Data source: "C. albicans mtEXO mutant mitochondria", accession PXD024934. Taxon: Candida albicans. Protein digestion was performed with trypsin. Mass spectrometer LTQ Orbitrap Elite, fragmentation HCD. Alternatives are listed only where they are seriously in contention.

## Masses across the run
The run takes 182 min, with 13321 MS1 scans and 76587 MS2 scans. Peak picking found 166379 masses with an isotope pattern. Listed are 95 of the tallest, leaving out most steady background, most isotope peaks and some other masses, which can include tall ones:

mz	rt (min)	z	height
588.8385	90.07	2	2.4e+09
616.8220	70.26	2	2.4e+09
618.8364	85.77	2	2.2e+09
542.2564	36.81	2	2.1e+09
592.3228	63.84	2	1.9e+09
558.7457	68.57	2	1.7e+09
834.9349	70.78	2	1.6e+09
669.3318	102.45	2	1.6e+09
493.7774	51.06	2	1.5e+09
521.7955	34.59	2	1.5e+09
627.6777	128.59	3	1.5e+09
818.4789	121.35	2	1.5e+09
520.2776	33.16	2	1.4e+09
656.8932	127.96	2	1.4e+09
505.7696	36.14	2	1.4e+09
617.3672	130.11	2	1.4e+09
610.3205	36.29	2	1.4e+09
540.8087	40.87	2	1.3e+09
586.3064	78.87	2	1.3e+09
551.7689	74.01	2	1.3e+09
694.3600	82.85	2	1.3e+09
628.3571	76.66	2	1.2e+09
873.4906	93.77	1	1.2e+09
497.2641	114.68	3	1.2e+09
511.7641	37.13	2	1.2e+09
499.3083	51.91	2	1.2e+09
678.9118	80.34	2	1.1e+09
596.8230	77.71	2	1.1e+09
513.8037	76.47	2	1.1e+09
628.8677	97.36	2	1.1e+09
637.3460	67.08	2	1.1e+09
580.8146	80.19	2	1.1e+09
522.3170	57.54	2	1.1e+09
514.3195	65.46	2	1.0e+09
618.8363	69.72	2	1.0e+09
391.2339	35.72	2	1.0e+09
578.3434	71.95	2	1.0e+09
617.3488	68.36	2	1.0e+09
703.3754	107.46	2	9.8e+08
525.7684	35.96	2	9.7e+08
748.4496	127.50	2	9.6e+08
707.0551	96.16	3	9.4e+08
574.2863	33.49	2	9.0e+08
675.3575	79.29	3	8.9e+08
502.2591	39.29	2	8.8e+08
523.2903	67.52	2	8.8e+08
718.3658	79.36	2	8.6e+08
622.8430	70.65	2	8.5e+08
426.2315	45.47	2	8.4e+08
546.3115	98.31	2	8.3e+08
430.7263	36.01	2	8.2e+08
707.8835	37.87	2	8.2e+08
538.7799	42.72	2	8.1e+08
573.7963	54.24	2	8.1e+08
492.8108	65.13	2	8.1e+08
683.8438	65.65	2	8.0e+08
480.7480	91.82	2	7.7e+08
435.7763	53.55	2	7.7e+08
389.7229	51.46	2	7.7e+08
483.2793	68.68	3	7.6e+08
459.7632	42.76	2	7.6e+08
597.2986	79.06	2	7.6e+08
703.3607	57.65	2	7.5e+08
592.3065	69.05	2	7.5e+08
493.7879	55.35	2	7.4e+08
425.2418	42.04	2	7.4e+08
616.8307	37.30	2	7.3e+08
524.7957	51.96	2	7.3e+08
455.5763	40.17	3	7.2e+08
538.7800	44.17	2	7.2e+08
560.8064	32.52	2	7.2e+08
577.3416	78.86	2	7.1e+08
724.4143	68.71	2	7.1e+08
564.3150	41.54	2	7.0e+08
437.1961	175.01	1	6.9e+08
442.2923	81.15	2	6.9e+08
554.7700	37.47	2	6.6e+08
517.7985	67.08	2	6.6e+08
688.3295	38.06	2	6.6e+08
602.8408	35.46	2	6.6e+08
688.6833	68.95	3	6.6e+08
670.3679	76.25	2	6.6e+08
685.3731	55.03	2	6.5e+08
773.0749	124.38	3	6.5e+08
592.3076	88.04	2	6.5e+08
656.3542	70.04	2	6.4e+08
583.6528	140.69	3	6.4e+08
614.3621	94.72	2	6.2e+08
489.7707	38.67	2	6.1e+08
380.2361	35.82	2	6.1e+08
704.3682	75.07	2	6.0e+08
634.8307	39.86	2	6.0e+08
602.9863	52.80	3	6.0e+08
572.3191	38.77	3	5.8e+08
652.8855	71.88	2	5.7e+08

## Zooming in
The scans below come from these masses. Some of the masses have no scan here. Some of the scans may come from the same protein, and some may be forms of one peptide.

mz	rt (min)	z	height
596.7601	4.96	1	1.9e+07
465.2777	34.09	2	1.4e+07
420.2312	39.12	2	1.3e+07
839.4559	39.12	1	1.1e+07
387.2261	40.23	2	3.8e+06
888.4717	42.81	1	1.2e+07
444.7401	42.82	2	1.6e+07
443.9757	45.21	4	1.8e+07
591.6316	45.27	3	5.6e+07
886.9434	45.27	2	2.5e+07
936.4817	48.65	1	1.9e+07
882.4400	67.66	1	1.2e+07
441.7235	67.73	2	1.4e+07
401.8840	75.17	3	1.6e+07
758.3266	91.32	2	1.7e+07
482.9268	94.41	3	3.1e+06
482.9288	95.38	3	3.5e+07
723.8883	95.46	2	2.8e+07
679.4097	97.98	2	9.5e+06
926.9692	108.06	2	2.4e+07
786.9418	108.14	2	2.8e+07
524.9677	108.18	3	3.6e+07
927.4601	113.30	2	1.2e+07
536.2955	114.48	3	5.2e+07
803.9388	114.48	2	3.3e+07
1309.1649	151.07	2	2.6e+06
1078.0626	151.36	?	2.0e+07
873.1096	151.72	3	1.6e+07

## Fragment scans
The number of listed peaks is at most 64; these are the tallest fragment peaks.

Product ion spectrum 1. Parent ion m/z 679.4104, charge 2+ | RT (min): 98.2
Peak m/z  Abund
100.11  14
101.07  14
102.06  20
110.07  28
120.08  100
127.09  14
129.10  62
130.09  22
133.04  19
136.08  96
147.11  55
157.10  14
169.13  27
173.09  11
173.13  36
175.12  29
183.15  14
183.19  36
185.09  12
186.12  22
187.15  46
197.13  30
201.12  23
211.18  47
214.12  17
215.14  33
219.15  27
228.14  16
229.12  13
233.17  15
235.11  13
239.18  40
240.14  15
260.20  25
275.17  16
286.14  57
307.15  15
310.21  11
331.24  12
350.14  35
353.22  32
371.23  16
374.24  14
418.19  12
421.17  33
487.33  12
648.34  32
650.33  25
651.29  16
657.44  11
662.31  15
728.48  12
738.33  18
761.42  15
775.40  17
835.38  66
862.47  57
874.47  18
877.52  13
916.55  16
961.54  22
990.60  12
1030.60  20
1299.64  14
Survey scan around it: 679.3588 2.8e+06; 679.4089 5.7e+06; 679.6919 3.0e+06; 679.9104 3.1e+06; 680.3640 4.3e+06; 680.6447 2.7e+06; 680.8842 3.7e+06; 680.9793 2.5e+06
Peptide candidates:
- LTINSTAGIINIK, 0.99
Ions assigned: 147.11 -> y1; 260.20 -> y2; 374.24 -> y3; 487.33 -> y4; 728.48 -> y7; 916.55 -> y9; 1030.60 -> y10; 215.14 -> b2; 129.10 -> y1-H2O; 130.09 -> y1-NH3; 197.13 -> b2-H2O; 310.21 -> b3-H2O; 187.15 -> a2

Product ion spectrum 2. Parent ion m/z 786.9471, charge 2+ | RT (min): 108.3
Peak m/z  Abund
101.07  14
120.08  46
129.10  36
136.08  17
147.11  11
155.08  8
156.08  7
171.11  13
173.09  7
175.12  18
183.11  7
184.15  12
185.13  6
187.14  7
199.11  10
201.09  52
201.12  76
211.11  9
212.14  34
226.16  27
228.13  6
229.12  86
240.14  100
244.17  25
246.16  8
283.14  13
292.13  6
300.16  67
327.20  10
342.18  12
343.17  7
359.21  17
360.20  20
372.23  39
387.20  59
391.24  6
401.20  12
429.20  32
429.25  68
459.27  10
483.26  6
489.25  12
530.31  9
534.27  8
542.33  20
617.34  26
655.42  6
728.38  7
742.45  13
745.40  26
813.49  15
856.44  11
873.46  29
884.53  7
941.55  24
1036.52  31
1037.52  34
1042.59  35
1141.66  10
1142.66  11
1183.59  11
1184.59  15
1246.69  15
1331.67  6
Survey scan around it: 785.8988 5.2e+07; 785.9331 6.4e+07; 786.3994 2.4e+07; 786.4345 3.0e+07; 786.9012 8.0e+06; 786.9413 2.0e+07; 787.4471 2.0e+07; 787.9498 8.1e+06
Peptide candidates:
- TPKPELQLFQFPK, 0.90
Ions assigned: 147.11 -> y1; 244.17 -> y2; 391.24 -> y3; 1246.69 -> y10; 199.11 -> b2; 327.20 -> b3; 129.10 -> y1-H2O; 226.16 -> y2-H2O; 171.11 -> a2; 101.07 -> Q immonium; 120.08 -> F immonium
Further peaks fit a co-eluting peptide: DLAEVTGAASLIGPGAK [z=2] - 229.12 -> b2; 300.16 -> b3; 372.23 -> y4; 429.20 -> b4; 429.25 -> y5; 542.33 -> y6; 655.42 -> y7; 742.45 -> y8; 813.49 -> y9; 884.53 -> y10; 941.55 -> y11; 1042.59 -> y12; 1141.66 -> y13

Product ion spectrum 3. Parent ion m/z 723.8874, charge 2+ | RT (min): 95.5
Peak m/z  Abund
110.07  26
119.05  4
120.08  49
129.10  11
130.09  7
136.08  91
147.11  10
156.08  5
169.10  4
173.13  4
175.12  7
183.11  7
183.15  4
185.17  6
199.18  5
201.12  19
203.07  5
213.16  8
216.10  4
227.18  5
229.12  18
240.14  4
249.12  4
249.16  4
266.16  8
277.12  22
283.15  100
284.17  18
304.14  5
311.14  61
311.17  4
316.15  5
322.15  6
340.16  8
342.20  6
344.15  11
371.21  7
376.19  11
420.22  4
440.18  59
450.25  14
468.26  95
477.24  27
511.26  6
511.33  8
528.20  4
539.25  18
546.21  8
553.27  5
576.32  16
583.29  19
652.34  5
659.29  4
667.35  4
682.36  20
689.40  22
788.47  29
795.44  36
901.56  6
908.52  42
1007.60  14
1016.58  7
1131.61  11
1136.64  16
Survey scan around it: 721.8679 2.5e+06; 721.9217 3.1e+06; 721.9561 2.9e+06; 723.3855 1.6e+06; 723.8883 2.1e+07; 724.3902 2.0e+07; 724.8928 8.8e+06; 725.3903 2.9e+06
Peptide candidates:
- YFEVILVDPSHK, 0.99
Ions assigned: 147.11 -> y1; 284.17 -> y2; 371.21 -> y3; 468.26 -> y4; 583.29 -> y5; 682.36 -> y6; 795.44 -> y7; 908.52 -> y8; 1007.60 -> y9; 1136.64 -> y10; 311.14 -> b2; 440.18 -> b3; 539.25 -> b4; 652.34 -> b5; 129.10 -> y1-H2O; 130.09 -> y1-NH3; 266.16 -> y2-H2O; 450.25 -> y4-H2O; 283.15 -> a2; 511.26 -> a4; 185.17 -> internal VI-CO; 199.18 -> internal IL-CO; 201.12 -> internal EV-CO; 213.16 -> internal VI; 227.18 -> internal IL; 229.12 -> internal EV; 249.12 -> internal FE-CO; 277.12 -> internal FE; 304.14 -> internal PSH-H2O; 322.15 -> internal PSH; 342.20 -> internal EVI; 376.19 -> internal FEV; 110.07 -> H immonium; 120.08 -> F immonium; 136.08 -> Y immonium
Further peaks fit a co-eluting peptide: SDIDDIVLVGGSTR [z=2] - 175.12 -> y1; 203.07 -> b2; 316.15 -> b3; 420.22 -> y4; 477.24 -> y5; 546.21 -> b5; 576.32 -> y6; 659.29 -> b6; 689.40 -> y7; 788.47 -> y8; 901.56 -> y9; 1016.58 -> y10; 1131.61 -> y11

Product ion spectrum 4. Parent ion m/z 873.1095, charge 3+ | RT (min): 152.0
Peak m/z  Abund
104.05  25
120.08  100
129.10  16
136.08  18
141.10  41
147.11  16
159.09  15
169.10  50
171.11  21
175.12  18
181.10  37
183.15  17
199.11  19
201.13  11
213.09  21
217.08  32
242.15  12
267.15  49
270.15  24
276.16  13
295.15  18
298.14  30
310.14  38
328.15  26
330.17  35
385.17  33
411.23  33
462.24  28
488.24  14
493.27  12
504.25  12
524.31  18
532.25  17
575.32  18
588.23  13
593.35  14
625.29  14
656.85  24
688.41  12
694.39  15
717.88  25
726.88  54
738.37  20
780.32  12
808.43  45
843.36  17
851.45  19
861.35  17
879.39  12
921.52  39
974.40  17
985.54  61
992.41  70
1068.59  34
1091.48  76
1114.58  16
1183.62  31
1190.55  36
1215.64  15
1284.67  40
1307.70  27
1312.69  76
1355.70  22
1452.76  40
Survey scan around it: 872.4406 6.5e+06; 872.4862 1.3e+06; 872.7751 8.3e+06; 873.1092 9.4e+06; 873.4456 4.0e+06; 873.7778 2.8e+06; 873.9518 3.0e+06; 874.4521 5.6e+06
Peptide candidates:
- VPDPDYSSMVVLPTEPAEIIWEK via the M+2 peak, 0.99
Ions assigned: 147.11 -> y1; 276.16 -> y2; 462.24 -> y3; 575.32 -> y4; 688.41 -> y5; 985.54 -> y8; 493.27 -> y8++; 1114.58 -> y9; 1215.64 -> y10; 1312.69 -> y11; 656.85 -> y11++; 992.41 -> b9; 1091.48 -> b10; 1190.55 -> b11; 129.10 -> y1-H2O; 843.36 -> b8-H2O; 974.40 -> b9-H2O; 298.14 -> internal EPA; 310.14 -> internal PDP; 328.15 -> internal PTE; 411.23 -> internal PAEI; 524.31 -> internal PAEII; 588.23 -> internal PDPDY; 625.29 -> internal PTEPAE; 104.05 -> M immonium; 136.08 -> Y immonium; 159.09 -> W immonium

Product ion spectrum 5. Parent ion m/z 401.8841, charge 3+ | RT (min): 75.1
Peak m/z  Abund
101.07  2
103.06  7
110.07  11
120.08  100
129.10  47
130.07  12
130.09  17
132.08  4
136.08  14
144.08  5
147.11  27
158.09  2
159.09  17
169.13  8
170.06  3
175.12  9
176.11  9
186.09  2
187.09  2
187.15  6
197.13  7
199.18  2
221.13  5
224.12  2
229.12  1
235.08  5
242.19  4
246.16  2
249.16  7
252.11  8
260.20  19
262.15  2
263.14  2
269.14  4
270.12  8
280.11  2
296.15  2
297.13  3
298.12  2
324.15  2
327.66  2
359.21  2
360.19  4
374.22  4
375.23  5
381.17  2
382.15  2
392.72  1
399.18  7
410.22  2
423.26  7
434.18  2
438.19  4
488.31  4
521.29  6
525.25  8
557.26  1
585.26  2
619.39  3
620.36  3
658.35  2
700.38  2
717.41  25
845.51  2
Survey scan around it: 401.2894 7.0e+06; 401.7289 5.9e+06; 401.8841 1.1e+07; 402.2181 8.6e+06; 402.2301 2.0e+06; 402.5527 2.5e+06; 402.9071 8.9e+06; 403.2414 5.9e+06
Peptide candidates:
- FNHWPVYIK, 0.99
Ions assigned: 147.11 -> y1; 260.20 -> y2; 423.26 -> y3; 619.39 -> y5; 399.18 -> b3; 585.26 -> b4; 129.10 -> y1-H2O; 130.09 -> y1-NH3; 242.19 -> y2-H2O; 381.17 -> b3-H2O; 382.15 -> b3-NH3; 557.26 -> a4; 169.13 -> internal PV-CO; 197.13 -> internal PV; 224.12 -> internal NH-CO; 252.11 -> internal NH; 263.14 -> internal VY; 296.15 -> internal HW-CO; 324.15 -> internal HW; 360.19 -> internal PVY; 438.19 -> internal NHW; 110.07 -> H immonium; 120.08 -> F immonium; 136.08 -> Y immonium; 159.09 -> W immonium

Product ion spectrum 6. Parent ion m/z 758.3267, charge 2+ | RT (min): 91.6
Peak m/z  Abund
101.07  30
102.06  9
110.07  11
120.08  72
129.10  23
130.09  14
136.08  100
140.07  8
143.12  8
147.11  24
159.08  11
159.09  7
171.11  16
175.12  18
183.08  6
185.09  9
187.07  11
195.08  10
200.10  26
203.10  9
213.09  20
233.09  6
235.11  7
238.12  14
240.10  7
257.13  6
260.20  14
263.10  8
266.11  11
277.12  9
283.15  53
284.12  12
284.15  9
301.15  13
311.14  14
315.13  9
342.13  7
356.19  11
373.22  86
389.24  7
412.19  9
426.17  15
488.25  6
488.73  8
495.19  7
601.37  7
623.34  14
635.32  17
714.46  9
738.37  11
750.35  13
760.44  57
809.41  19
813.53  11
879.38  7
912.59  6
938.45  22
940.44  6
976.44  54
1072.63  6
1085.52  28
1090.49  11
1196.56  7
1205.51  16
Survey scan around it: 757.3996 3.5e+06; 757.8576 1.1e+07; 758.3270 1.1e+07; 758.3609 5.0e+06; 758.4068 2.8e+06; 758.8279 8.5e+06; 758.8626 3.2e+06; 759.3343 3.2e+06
Peptide candidates:
- YFDNPEDFDPTR, 0.99
Ions assigned: 175.12 -> y1; 373.22 -> y3; 488.25 -> y4; 635.32 -> y5; 750.35 -> y6; 879.38 -> y7; 976.44 -> y8; 488.73 -> y8++; 1090.49 -> y9; 1205.51 -> y10; 311.14 -> b2; 426.17 -> b3; 356.19 -> y3-NH3; 283.15 -> a2; 185.09 -> internal DP-CO; 213.09 -> internal DP; 235.11 -> internal FD-CO; 263.10 -> internal FD; 342.13 -> internal PED; 102.06 -> E immonium; 120.08 -> F immonium; 136.08 -> Y immonium
Further peaks fit a co-eluting peptide: ETAQFEADSFELK [z=2] - 147.11 -> y1; 260.20 -> y2; 389.24 -> y3; 623.34 -> y5; 738.37 -> y6; 809.41 -> y7; 938.45 -> y8; 1085.52 -> y9

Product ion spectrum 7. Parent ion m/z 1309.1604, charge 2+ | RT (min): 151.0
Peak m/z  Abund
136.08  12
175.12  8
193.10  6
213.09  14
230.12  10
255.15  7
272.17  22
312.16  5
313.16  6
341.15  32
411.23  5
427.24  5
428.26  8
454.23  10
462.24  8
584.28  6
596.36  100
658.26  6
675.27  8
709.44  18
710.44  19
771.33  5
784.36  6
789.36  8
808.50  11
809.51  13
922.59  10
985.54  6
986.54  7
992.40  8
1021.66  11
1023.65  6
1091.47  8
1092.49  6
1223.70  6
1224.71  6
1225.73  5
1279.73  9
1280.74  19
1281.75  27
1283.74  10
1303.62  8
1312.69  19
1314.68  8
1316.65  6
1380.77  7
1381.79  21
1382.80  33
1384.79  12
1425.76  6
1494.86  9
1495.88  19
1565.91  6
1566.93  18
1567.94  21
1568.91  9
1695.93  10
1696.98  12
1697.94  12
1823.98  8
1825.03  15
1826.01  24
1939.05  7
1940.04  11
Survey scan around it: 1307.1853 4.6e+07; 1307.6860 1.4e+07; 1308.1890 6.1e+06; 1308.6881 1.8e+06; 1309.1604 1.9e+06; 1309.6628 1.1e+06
Peptide candidates:
- VPDPDYSSMVVLPTEPAEIIWEK via the M+2 peak, 0.90
Ions assigned: 462.24 -> y3; 985.54 -> y8; 1312.69 -> y11; 1425.76 -> y12; 312.16 -> b3; 992.40 -> b9; 1091.47 -> b10; 1303.62 -> b12; 1823.98 -> y16-H2O; 136.08 -> Y immonium

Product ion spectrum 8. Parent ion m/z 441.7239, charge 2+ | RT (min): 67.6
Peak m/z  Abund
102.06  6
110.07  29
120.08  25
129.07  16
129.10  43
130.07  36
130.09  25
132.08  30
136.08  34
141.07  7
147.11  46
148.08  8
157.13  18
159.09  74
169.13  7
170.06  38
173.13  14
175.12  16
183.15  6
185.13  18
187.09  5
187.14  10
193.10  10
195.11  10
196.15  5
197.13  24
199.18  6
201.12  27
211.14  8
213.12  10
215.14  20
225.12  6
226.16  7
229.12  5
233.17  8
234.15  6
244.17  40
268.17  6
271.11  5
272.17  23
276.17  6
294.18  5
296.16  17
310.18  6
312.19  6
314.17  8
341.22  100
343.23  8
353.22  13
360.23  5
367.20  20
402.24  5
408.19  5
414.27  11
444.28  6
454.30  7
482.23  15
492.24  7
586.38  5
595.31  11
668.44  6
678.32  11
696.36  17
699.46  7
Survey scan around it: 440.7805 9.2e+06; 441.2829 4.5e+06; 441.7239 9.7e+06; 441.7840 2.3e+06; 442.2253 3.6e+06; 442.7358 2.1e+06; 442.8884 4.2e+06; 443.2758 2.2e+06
Peptide candidates:
- WTIDGYK, 0.99
Ions assigned: 147.11 -> y1; 310.18 -> y2; 367.20 -> y3; 482.23 -> y4; 595.31 -> y5; 696.36 -> y6; 129.10 -> y1-H2O; 130.09 -> y1-NH3; 136.08 -> Y immonium; 159.09 -> W immonium

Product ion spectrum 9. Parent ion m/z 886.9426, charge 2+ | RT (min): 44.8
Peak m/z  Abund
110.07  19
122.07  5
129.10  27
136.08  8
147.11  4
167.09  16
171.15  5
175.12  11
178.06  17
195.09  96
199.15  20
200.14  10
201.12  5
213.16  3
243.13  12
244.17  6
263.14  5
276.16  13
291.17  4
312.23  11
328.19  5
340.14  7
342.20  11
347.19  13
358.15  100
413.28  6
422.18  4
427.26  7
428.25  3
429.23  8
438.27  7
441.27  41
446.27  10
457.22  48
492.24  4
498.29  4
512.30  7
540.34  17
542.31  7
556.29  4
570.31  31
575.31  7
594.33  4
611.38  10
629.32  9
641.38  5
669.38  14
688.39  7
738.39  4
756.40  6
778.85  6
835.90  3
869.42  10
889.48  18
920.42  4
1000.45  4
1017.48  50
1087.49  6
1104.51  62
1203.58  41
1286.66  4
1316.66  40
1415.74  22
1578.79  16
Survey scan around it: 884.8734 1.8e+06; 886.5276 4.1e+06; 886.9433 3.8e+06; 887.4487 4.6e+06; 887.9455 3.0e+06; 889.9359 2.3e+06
Peptide candidates:
- GHYVLVSPGYAHTSER, 0.99
Ions assigned: 175.12 -> y1; 492.24 -> y4; 920.42 -> y8; 1017.48 -> y9; 1104.51 -> y10; 1203.58 -> y11; 1316.66 -> y12; 1415.74 -> y13; 1578.79 -> y14; 195.09 -> b2; 358.15 -> b3; 457.22 -> b4; 570.31 -> b5; 669.38 -> b6; 756.40 -> b7; 1000.45 -> y9-NH3; 1087.49 -> y10-NH3; 340.14 -> b3-H2O; 738.39 -> b7-H2O; 167.09 -> a2; 429.23 -> a4; 542.31 -> a5; 641.38 -> a6; 213.16 -> internal VL; 263.14 -> internal YV; 312.23 -> internal VLV; 110.07 -> H immonium; 136.08 -> Y immonium

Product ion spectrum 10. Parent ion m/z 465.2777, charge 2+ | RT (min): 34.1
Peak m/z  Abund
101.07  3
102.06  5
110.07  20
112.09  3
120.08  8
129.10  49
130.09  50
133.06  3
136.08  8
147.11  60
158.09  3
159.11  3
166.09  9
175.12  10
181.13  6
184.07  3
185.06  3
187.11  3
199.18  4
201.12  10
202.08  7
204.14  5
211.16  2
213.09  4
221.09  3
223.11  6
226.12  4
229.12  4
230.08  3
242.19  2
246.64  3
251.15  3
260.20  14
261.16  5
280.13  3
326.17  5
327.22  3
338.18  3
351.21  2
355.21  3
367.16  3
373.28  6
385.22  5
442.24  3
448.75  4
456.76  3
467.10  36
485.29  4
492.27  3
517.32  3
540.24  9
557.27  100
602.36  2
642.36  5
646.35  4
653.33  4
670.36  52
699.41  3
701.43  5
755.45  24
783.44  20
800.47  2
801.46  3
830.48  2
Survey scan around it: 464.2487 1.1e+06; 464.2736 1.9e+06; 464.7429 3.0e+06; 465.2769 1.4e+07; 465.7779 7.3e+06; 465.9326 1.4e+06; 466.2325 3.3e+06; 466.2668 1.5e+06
Peptide candidates:
- RVEGDLLK, 0.99
Ions assigned: 147.11 -> y1; 260.20 -> y2; 373.28 -> y3; 385.22 -> b3; 442.24 -> b4; 557.27 -> b5; 670.36 -> b6; 783.44 -> b7; 129.10 -> y1-H2O; 130.09 -> y1-NH3; 242.19 -> y2-H2O; 540.24 -> b5-NH3; 653.33 -> b6-NH3; 642.36 -> a6; 755.45 -> a7; 456.76 -> p-NH3++; 201.12 -> internal VE-CO; 229.12 -> internal VE; 102.06 -> E immonium; 112.09 -> R-NH3 immonium

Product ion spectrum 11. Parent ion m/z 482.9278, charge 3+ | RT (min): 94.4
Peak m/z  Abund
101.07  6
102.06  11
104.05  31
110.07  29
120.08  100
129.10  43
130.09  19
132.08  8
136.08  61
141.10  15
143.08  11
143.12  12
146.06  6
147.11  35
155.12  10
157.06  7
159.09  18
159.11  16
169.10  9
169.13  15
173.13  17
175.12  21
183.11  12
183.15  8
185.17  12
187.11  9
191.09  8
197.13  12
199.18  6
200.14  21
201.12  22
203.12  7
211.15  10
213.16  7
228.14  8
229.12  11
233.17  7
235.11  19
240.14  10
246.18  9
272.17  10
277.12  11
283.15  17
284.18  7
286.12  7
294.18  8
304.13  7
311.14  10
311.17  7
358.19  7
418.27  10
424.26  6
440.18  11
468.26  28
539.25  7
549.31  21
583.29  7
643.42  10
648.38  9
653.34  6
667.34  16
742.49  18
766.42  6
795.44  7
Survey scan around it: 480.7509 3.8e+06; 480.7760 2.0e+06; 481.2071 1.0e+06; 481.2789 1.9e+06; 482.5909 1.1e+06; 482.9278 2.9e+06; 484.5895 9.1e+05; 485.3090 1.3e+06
The same neutral mass as scan 3, in a different charge state. Shared peaks include scan 3's b2, b3, b4, y1, y2, y4, y5 and y7.
Peptide candidates:
- YFEVILVDPSHK, 0.99
Ions assigned: 147.11 -> y1; 284.18 -> y2; 468.26 -> y4; 583.29 -> y5; 795.44 -> y7; 311.14 -> b2; 440.18 -> b3; 539.25 -> b4; 129.10 -> y1-H2O; 130.09 -> y1-NH3; 283.15 -> a2; 102.06 -> E immonium; 110.07 -> H immonium; 120.08 -> F immonium; 136.08 -> Y immonium
Further peaks fit a co-eluting peptide: LPAAAAGDMVMATVK [z=3] - 211.15 -> b2; 246.18 -> y2; 418.27 -> y4; 549.31 -> y5; 648.38 -> y6; 667.34 -> b8

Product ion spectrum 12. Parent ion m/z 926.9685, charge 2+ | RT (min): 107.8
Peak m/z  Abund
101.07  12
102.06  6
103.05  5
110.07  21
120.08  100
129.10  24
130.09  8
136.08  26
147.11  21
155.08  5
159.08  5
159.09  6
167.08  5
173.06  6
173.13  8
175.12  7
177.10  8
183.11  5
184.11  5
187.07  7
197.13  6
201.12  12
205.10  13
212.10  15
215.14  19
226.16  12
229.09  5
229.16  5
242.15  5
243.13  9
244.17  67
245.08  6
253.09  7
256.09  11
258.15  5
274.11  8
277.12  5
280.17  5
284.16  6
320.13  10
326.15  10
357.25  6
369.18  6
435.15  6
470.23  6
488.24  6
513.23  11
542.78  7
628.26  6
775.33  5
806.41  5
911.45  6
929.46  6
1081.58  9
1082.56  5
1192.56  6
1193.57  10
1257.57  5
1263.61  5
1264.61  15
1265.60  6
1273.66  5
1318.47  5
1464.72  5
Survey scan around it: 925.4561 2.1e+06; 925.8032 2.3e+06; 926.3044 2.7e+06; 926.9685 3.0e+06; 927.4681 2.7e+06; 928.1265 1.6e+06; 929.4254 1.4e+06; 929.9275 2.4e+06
Peptide candidates:
- ELPNNGFGINNYYIPK, 0.90
Ions assigned: 147.11 -> y1; 244.17 -> y2; 357.25 -> y3; 1081.58 -> y9; 243.13 -> b2; 129.10 -> y1-H2O; 130.09 -> y1-NH3; 226.16 -> y2-H2O; 102.06 -> a1; 215.14 -> a2; 177.10 -> internal GF-CO; 184.11 -> internal PN-CO; 205.10 -> internal GF; 212.10 -> internal PN; 229.09 -> internal NN; 326.15 -> internal PNN; 120.08 -> F immonium; 136.08 -> Y immonium

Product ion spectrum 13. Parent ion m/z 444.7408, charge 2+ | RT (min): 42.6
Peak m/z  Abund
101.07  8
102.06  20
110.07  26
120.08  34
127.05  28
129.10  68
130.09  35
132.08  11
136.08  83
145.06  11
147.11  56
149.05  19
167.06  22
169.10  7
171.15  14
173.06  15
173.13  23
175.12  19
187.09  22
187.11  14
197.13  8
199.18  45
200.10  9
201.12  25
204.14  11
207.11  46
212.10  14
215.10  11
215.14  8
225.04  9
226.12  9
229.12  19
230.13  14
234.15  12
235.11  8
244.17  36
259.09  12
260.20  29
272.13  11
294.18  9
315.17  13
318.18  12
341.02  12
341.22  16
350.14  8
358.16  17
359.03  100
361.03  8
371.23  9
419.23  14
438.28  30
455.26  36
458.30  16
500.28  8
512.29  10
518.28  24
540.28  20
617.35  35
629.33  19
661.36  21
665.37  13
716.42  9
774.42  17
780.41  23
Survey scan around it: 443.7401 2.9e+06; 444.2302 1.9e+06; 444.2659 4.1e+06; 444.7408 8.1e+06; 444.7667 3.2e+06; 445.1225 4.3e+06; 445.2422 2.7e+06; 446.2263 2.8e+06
Peptide candidates:
- GDVVEEIK, 0.99
Ions assigned: 147.11 -> y1; 260.20 -> y2; 518.28 -> y4; 617.35 -> y5; 716.42 -> y6; 173.06 -> b2; 272.13 -> b3; 129.10 -> y1-H2O; 130.09 -> y1-NH3; 371.23 -> y3-H2O; 500.28 -> y4-H2O; 145.06 -> a2; 102.06 -> E immonium

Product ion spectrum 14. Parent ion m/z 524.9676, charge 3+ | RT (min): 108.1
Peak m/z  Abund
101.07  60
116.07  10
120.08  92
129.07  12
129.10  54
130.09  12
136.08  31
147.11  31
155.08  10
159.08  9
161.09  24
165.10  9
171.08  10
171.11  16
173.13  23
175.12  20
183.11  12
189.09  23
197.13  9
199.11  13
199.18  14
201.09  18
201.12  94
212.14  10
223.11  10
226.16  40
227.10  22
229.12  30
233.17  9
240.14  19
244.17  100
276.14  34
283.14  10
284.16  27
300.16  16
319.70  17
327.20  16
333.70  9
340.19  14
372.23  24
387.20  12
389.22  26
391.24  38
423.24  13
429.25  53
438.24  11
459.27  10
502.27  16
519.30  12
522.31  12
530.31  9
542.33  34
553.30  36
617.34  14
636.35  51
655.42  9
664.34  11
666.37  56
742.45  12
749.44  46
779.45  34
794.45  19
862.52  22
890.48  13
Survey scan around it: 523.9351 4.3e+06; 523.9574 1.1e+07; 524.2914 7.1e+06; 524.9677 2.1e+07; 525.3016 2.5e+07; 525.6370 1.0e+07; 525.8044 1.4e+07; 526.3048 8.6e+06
The same neutral mass as scan 2, in a different charge state and at about the same time. Recurring here: scan 2's b2, b3, y1, y2 and y3.
Peptide candidates:
- TPKPELQLFQFPK, 0.99
Ions assigned: 147.11 -> y1; 244.17 -> y2; 391.24 -> y3; 519.30 -> y4; 779.45 -> y6; 199.11 -> b2; 327.20 -> b3; 553.30 -> b5; 333.70 -> b6++; 794.45 -> b7; 129.10 -> y1-H2O; 130.09 -> y1-NH3; 226.16 -> y2-H2O; 502.27 -> y4-NH3; 890.48 -> y7-NH3; 171.11 -> a2; 340.19 -> internal PEL; 389.22 -> internal QLF; 101.07 -> Q immonium; 120.08 -> F immonium
Further peaks fit a co-eluting peptide: DLAEVTGAASLIGPGAK [z=3] - 229.12 -> b2; 300.16 -> b3; 372.23 -> y4; 429.25 -> y5; 542.33 -> y6; 655.42 -> y7; 742.45 -> y8

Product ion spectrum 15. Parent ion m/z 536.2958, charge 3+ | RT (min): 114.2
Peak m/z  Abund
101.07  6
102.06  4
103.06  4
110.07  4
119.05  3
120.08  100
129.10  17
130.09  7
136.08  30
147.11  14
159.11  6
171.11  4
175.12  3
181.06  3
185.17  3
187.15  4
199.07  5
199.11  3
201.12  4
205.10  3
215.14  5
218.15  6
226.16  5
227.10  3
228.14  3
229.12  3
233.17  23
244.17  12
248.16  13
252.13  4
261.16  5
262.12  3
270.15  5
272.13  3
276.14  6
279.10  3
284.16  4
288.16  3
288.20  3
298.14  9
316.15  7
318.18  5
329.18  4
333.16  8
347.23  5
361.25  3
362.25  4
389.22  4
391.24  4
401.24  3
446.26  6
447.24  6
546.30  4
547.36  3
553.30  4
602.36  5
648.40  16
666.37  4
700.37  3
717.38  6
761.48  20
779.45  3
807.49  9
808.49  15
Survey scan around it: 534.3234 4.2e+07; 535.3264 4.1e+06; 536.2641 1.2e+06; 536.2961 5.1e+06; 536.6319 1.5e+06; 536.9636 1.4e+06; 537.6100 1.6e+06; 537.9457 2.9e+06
Peptide candidates:
- TPKPEFQLFQFPK, 0.99
Ions assigned: 147.11 -> y1; 244.17 -> y2; 391.24 -> y3; 666.37 -> y5; 779.45 -> y6; 199.11 -> b2; 553.30 -> b5; 700.37 -> b6; 129.10 -> y1-H2O; 130.09 -> y1-NH3; 226.16 -> y2-H2O; 171.11 -> a2; 389.22 -> internal FQL; 101.07 -> Q immonium; 102.06 -> E immonium; 120.08 -> F immonium

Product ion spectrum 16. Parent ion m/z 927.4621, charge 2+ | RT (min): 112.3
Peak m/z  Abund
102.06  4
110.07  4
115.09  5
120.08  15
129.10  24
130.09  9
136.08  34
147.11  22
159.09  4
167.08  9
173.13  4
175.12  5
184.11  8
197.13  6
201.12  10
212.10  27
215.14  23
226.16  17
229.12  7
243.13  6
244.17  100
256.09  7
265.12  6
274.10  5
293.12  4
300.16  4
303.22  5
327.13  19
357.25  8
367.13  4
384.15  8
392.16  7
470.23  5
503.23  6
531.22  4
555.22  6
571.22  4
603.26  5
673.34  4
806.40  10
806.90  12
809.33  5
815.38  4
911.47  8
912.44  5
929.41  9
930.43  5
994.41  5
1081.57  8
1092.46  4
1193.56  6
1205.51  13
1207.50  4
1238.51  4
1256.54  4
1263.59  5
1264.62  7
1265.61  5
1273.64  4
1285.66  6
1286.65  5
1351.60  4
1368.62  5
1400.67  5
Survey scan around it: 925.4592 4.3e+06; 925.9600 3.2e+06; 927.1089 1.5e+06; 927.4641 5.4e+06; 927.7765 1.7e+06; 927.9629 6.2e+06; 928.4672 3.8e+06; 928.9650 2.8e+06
Compared with scan 12, this peptide measures about 0.99 Da heavier. Shared peaks include scan 12's b2, y1, y2, y3 and y9.
Peptide candidates:
- ELPNN[Deamidated]GFGINNYYIPK, 0.95
Ions assigned: 147.11 -> y1; 244.17 -> y2; 357.25 -> y3; 911.47 -> y7; 1081.57 -> y9; 1285.66 -> y11; 806.40 -> y14++; 243.13 -> b2; 129.10 -> y1-H2O; 130.09 -> y1-NH3; 226.16 -> y2-H2O; 102.06 -> a1; 215.14 -> a2; 184.11 -> internal PN-CO; 212.10 -> internal PN; 327.13 -> internal PNN[Deamidated]; 384.15 -> internal PNN[Deamidated]G; 392.16 -> internal NNY; 531.22 -> internal PNN[Deamidated]GF; 555.22 -> internal NNYY; 120.08 -> F immonium; 136.08 -> Y immonium; 806.90 -> y14++ isotope

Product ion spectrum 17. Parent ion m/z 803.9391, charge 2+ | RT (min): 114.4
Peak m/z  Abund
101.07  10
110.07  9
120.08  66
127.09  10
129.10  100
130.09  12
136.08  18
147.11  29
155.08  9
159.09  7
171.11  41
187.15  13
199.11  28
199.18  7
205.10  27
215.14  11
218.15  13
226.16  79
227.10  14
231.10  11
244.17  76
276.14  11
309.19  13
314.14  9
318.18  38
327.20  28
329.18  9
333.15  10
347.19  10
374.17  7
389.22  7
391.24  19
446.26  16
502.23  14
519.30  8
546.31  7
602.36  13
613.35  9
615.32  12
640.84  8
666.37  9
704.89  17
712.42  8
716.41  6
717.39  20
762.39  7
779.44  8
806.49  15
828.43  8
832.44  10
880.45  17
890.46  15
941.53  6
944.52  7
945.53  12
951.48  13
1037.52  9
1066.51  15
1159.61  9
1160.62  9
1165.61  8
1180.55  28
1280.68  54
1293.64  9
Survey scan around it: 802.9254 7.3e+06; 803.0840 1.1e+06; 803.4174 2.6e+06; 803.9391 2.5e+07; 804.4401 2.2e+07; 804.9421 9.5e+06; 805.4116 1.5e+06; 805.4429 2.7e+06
The same neutral mass as scan 15, at another charge and at about the same time. The peaks in common include that scan's b2, y1, y2, y3 and y5.
Peptide candidates:
- TPKPEFQLFQFPK, 0.99
Ions assigned: 147.11 -> y1; 244.17 -> y2; 391.24 -> y3; 519.30 -> y4; 666.37 -> y5; 1280.68 -> y10; 640.84 -> y10++; 704.89 -> y11++; 199.11 -> b2; 327.20 -> b3; 828.43 -> b7; 129.10 -> y1-H2O; 130.09 -> y1-NH3; 226.16 -> y2-H2O; 1165.61 -> y9-H2O; 309.19 -> b3-H2O; 171.11 -> a2; 374.17 -> internal PEF; 389.22 -> internal FQL; 615.32 -> internal PEFQL; 762.39 -> internal PEFQLF; 101.07 -> Q immonium; 120.08 -> F immonium

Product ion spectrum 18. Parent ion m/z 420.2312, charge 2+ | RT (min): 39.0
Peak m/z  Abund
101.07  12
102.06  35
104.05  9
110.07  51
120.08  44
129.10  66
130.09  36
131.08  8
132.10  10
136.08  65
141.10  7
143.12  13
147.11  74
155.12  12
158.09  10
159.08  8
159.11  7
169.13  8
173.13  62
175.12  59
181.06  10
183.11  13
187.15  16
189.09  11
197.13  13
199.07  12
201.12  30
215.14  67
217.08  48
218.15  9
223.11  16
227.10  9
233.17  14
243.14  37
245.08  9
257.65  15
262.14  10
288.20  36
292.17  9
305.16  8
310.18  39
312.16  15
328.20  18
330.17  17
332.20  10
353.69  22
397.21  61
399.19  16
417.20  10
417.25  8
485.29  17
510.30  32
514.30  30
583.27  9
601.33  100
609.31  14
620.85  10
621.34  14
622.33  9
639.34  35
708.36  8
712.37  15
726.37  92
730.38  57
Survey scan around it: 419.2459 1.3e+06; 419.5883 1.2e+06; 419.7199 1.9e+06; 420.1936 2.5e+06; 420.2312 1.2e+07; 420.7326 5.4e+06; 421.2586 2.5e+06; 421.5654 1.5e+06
Peptide candidates:
- LSEISYK, 0.99
Ions assigned: 147.11 -> y1; 310.18 -> y2; 397.21 -> y3; 510.30 -> y4; 639.34 -> y5; 726.37 -> y6; 201.12 -> b2; 330.17 -> b3; 129.10 -> y1-H2O; 130.09 -> y1-NH3; 292.17 -> y2-H2O; 708.36 -> y6-H2O; 183.11 -> b2-H2O; 312.16 -> b3-H2O; 173.13 -> a2; 417.20 -> internal SEIS; 102.06 -> E immonium; 136.08 -> Y immonium

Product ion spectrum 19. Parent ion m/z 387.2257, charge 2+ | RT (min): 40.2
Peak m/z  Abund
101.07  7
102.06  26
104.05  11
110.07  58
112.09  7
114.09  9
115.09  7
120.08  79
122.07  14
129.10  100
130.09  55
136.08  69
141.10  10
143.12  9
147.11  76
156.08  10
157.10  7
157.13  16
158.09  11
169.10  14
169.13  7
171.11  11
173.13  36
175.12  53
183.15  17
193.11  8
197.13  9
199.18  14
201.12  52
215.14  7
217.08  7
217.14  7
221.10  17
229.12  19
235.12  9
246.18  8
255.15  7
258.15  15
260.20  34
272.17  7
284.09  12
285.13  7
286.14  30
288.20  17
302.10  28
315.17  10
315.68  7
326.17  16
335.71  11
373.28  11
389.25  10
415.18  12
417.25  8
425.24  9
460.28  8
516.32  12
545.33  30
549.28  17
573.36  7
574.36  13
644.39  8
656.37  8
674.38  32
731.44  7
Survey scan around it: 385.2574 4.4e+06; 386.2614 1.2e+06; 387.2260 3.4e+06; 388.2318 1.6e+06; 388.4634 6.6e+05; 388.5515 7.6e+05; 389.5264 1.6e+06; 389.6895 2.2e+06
Against scan 10, the neutral mass is about 156.10 Da lighter. Shared peaks include that scan's y1, y2 and y3. Moved by the same mass: scan 10's b3 to 229.12 (b2 here), b4 to 286.14 (b3 here).
Peptide candidates:
- VEGDLLK, 0.99
Ions assigned: 147.11 -> y1; 260.20 -> y2; 373.28 -> y3; 545.33 -> y5; 674.38 -> y6; 229.12 -> b2; 286.14 -> b3; 129.10 -> y1-H2O; 130.09 -> y1-NH3; 656.37 -> y6-H2O; 201.12 -> a2; 258.15 -> a3; 284.09 -> internal EGD-H2O; 302.10 -> internal EGD; 415.18 -> internal EGDL; 102.06 -> E immonium

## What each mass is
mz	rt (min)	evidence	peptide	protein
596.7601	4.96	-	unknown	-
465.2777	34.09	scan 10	RVEGDLLK	IMG2
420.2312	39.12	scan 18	LSEISYK	IMG2
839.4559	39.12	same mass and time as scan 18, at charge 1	LSEISYK	IMG2
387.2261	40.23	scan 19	VEGDLLK	IMG2
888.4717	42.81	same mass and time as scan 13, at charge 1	GDVVEEIK	IMG2
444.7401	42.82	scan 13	GDVVEEIK	IMG2
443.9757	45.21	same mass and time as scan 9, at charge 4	GHYVLVSPGYAHTSER	ERG11
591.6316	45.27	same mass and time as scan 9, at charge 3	GHYVLVSPGYAHTSER	ERG11
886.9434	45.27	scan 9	GHYVLVSPGYAHTSER	ERG11
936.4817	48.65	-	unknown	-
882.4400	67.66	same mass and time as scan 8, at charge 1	WTIDGYK	ERG11
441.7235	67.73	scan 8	WTIDGYK	ERG11
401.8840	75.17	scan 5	FNHWPVYIK	IMG2
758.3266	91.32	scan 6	YFDNPEDFDPTR	ERG11
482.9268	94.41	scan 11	YFEVILVDPSHK	RPL15A
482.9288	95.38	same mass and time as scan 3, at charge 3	YFEVILVDPSHK	RPL15A
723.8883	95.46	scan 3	YFEVILVDPSHK	RPL15A
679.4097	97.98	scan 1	LTINSTAGIINIK	IMG2
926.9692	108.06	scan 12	ELPNNGFGINNYYIPK	IMG2
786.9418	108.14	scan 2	TPKPELQLFQFPK	a variant or close relative of IMG2
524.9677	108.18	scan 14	TPKPELQLFQFPK	a variant or close relative of IMG2
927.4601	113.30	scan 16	ELPNN[Deamidated]GFGINNYYIPK	IMG2
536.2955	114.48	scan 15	TPKPEFQLFQFPK	IMG2
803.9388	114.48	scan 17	TPKPEFQLFQFPK	IMG2
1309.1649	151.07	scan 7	VPDPDYSSMVVLPTEPAEIIWEK via the M+2 peak	ERG11
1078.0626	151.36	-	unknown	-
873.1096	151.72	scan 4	VPDPDYSSMVVLPTEPAEIIWEK via the M+2 peak	ERG11

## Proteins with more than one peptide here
- Scans 1, 2, 5, 10, 12, 13, 14, 15, 16, 17, 18 and 19: 9 peptides of Large ribosomal subunit protein mL49 (IMG2, A0A1D8PM86) or of its close relatives.
- Scans 4, 6, 7, 8 and 9: 4 peptides of Lanosterol 14-alpha demethylase (ERG11, P10613). These scans cover residues 399-426 and 493-522 of its 528 residues.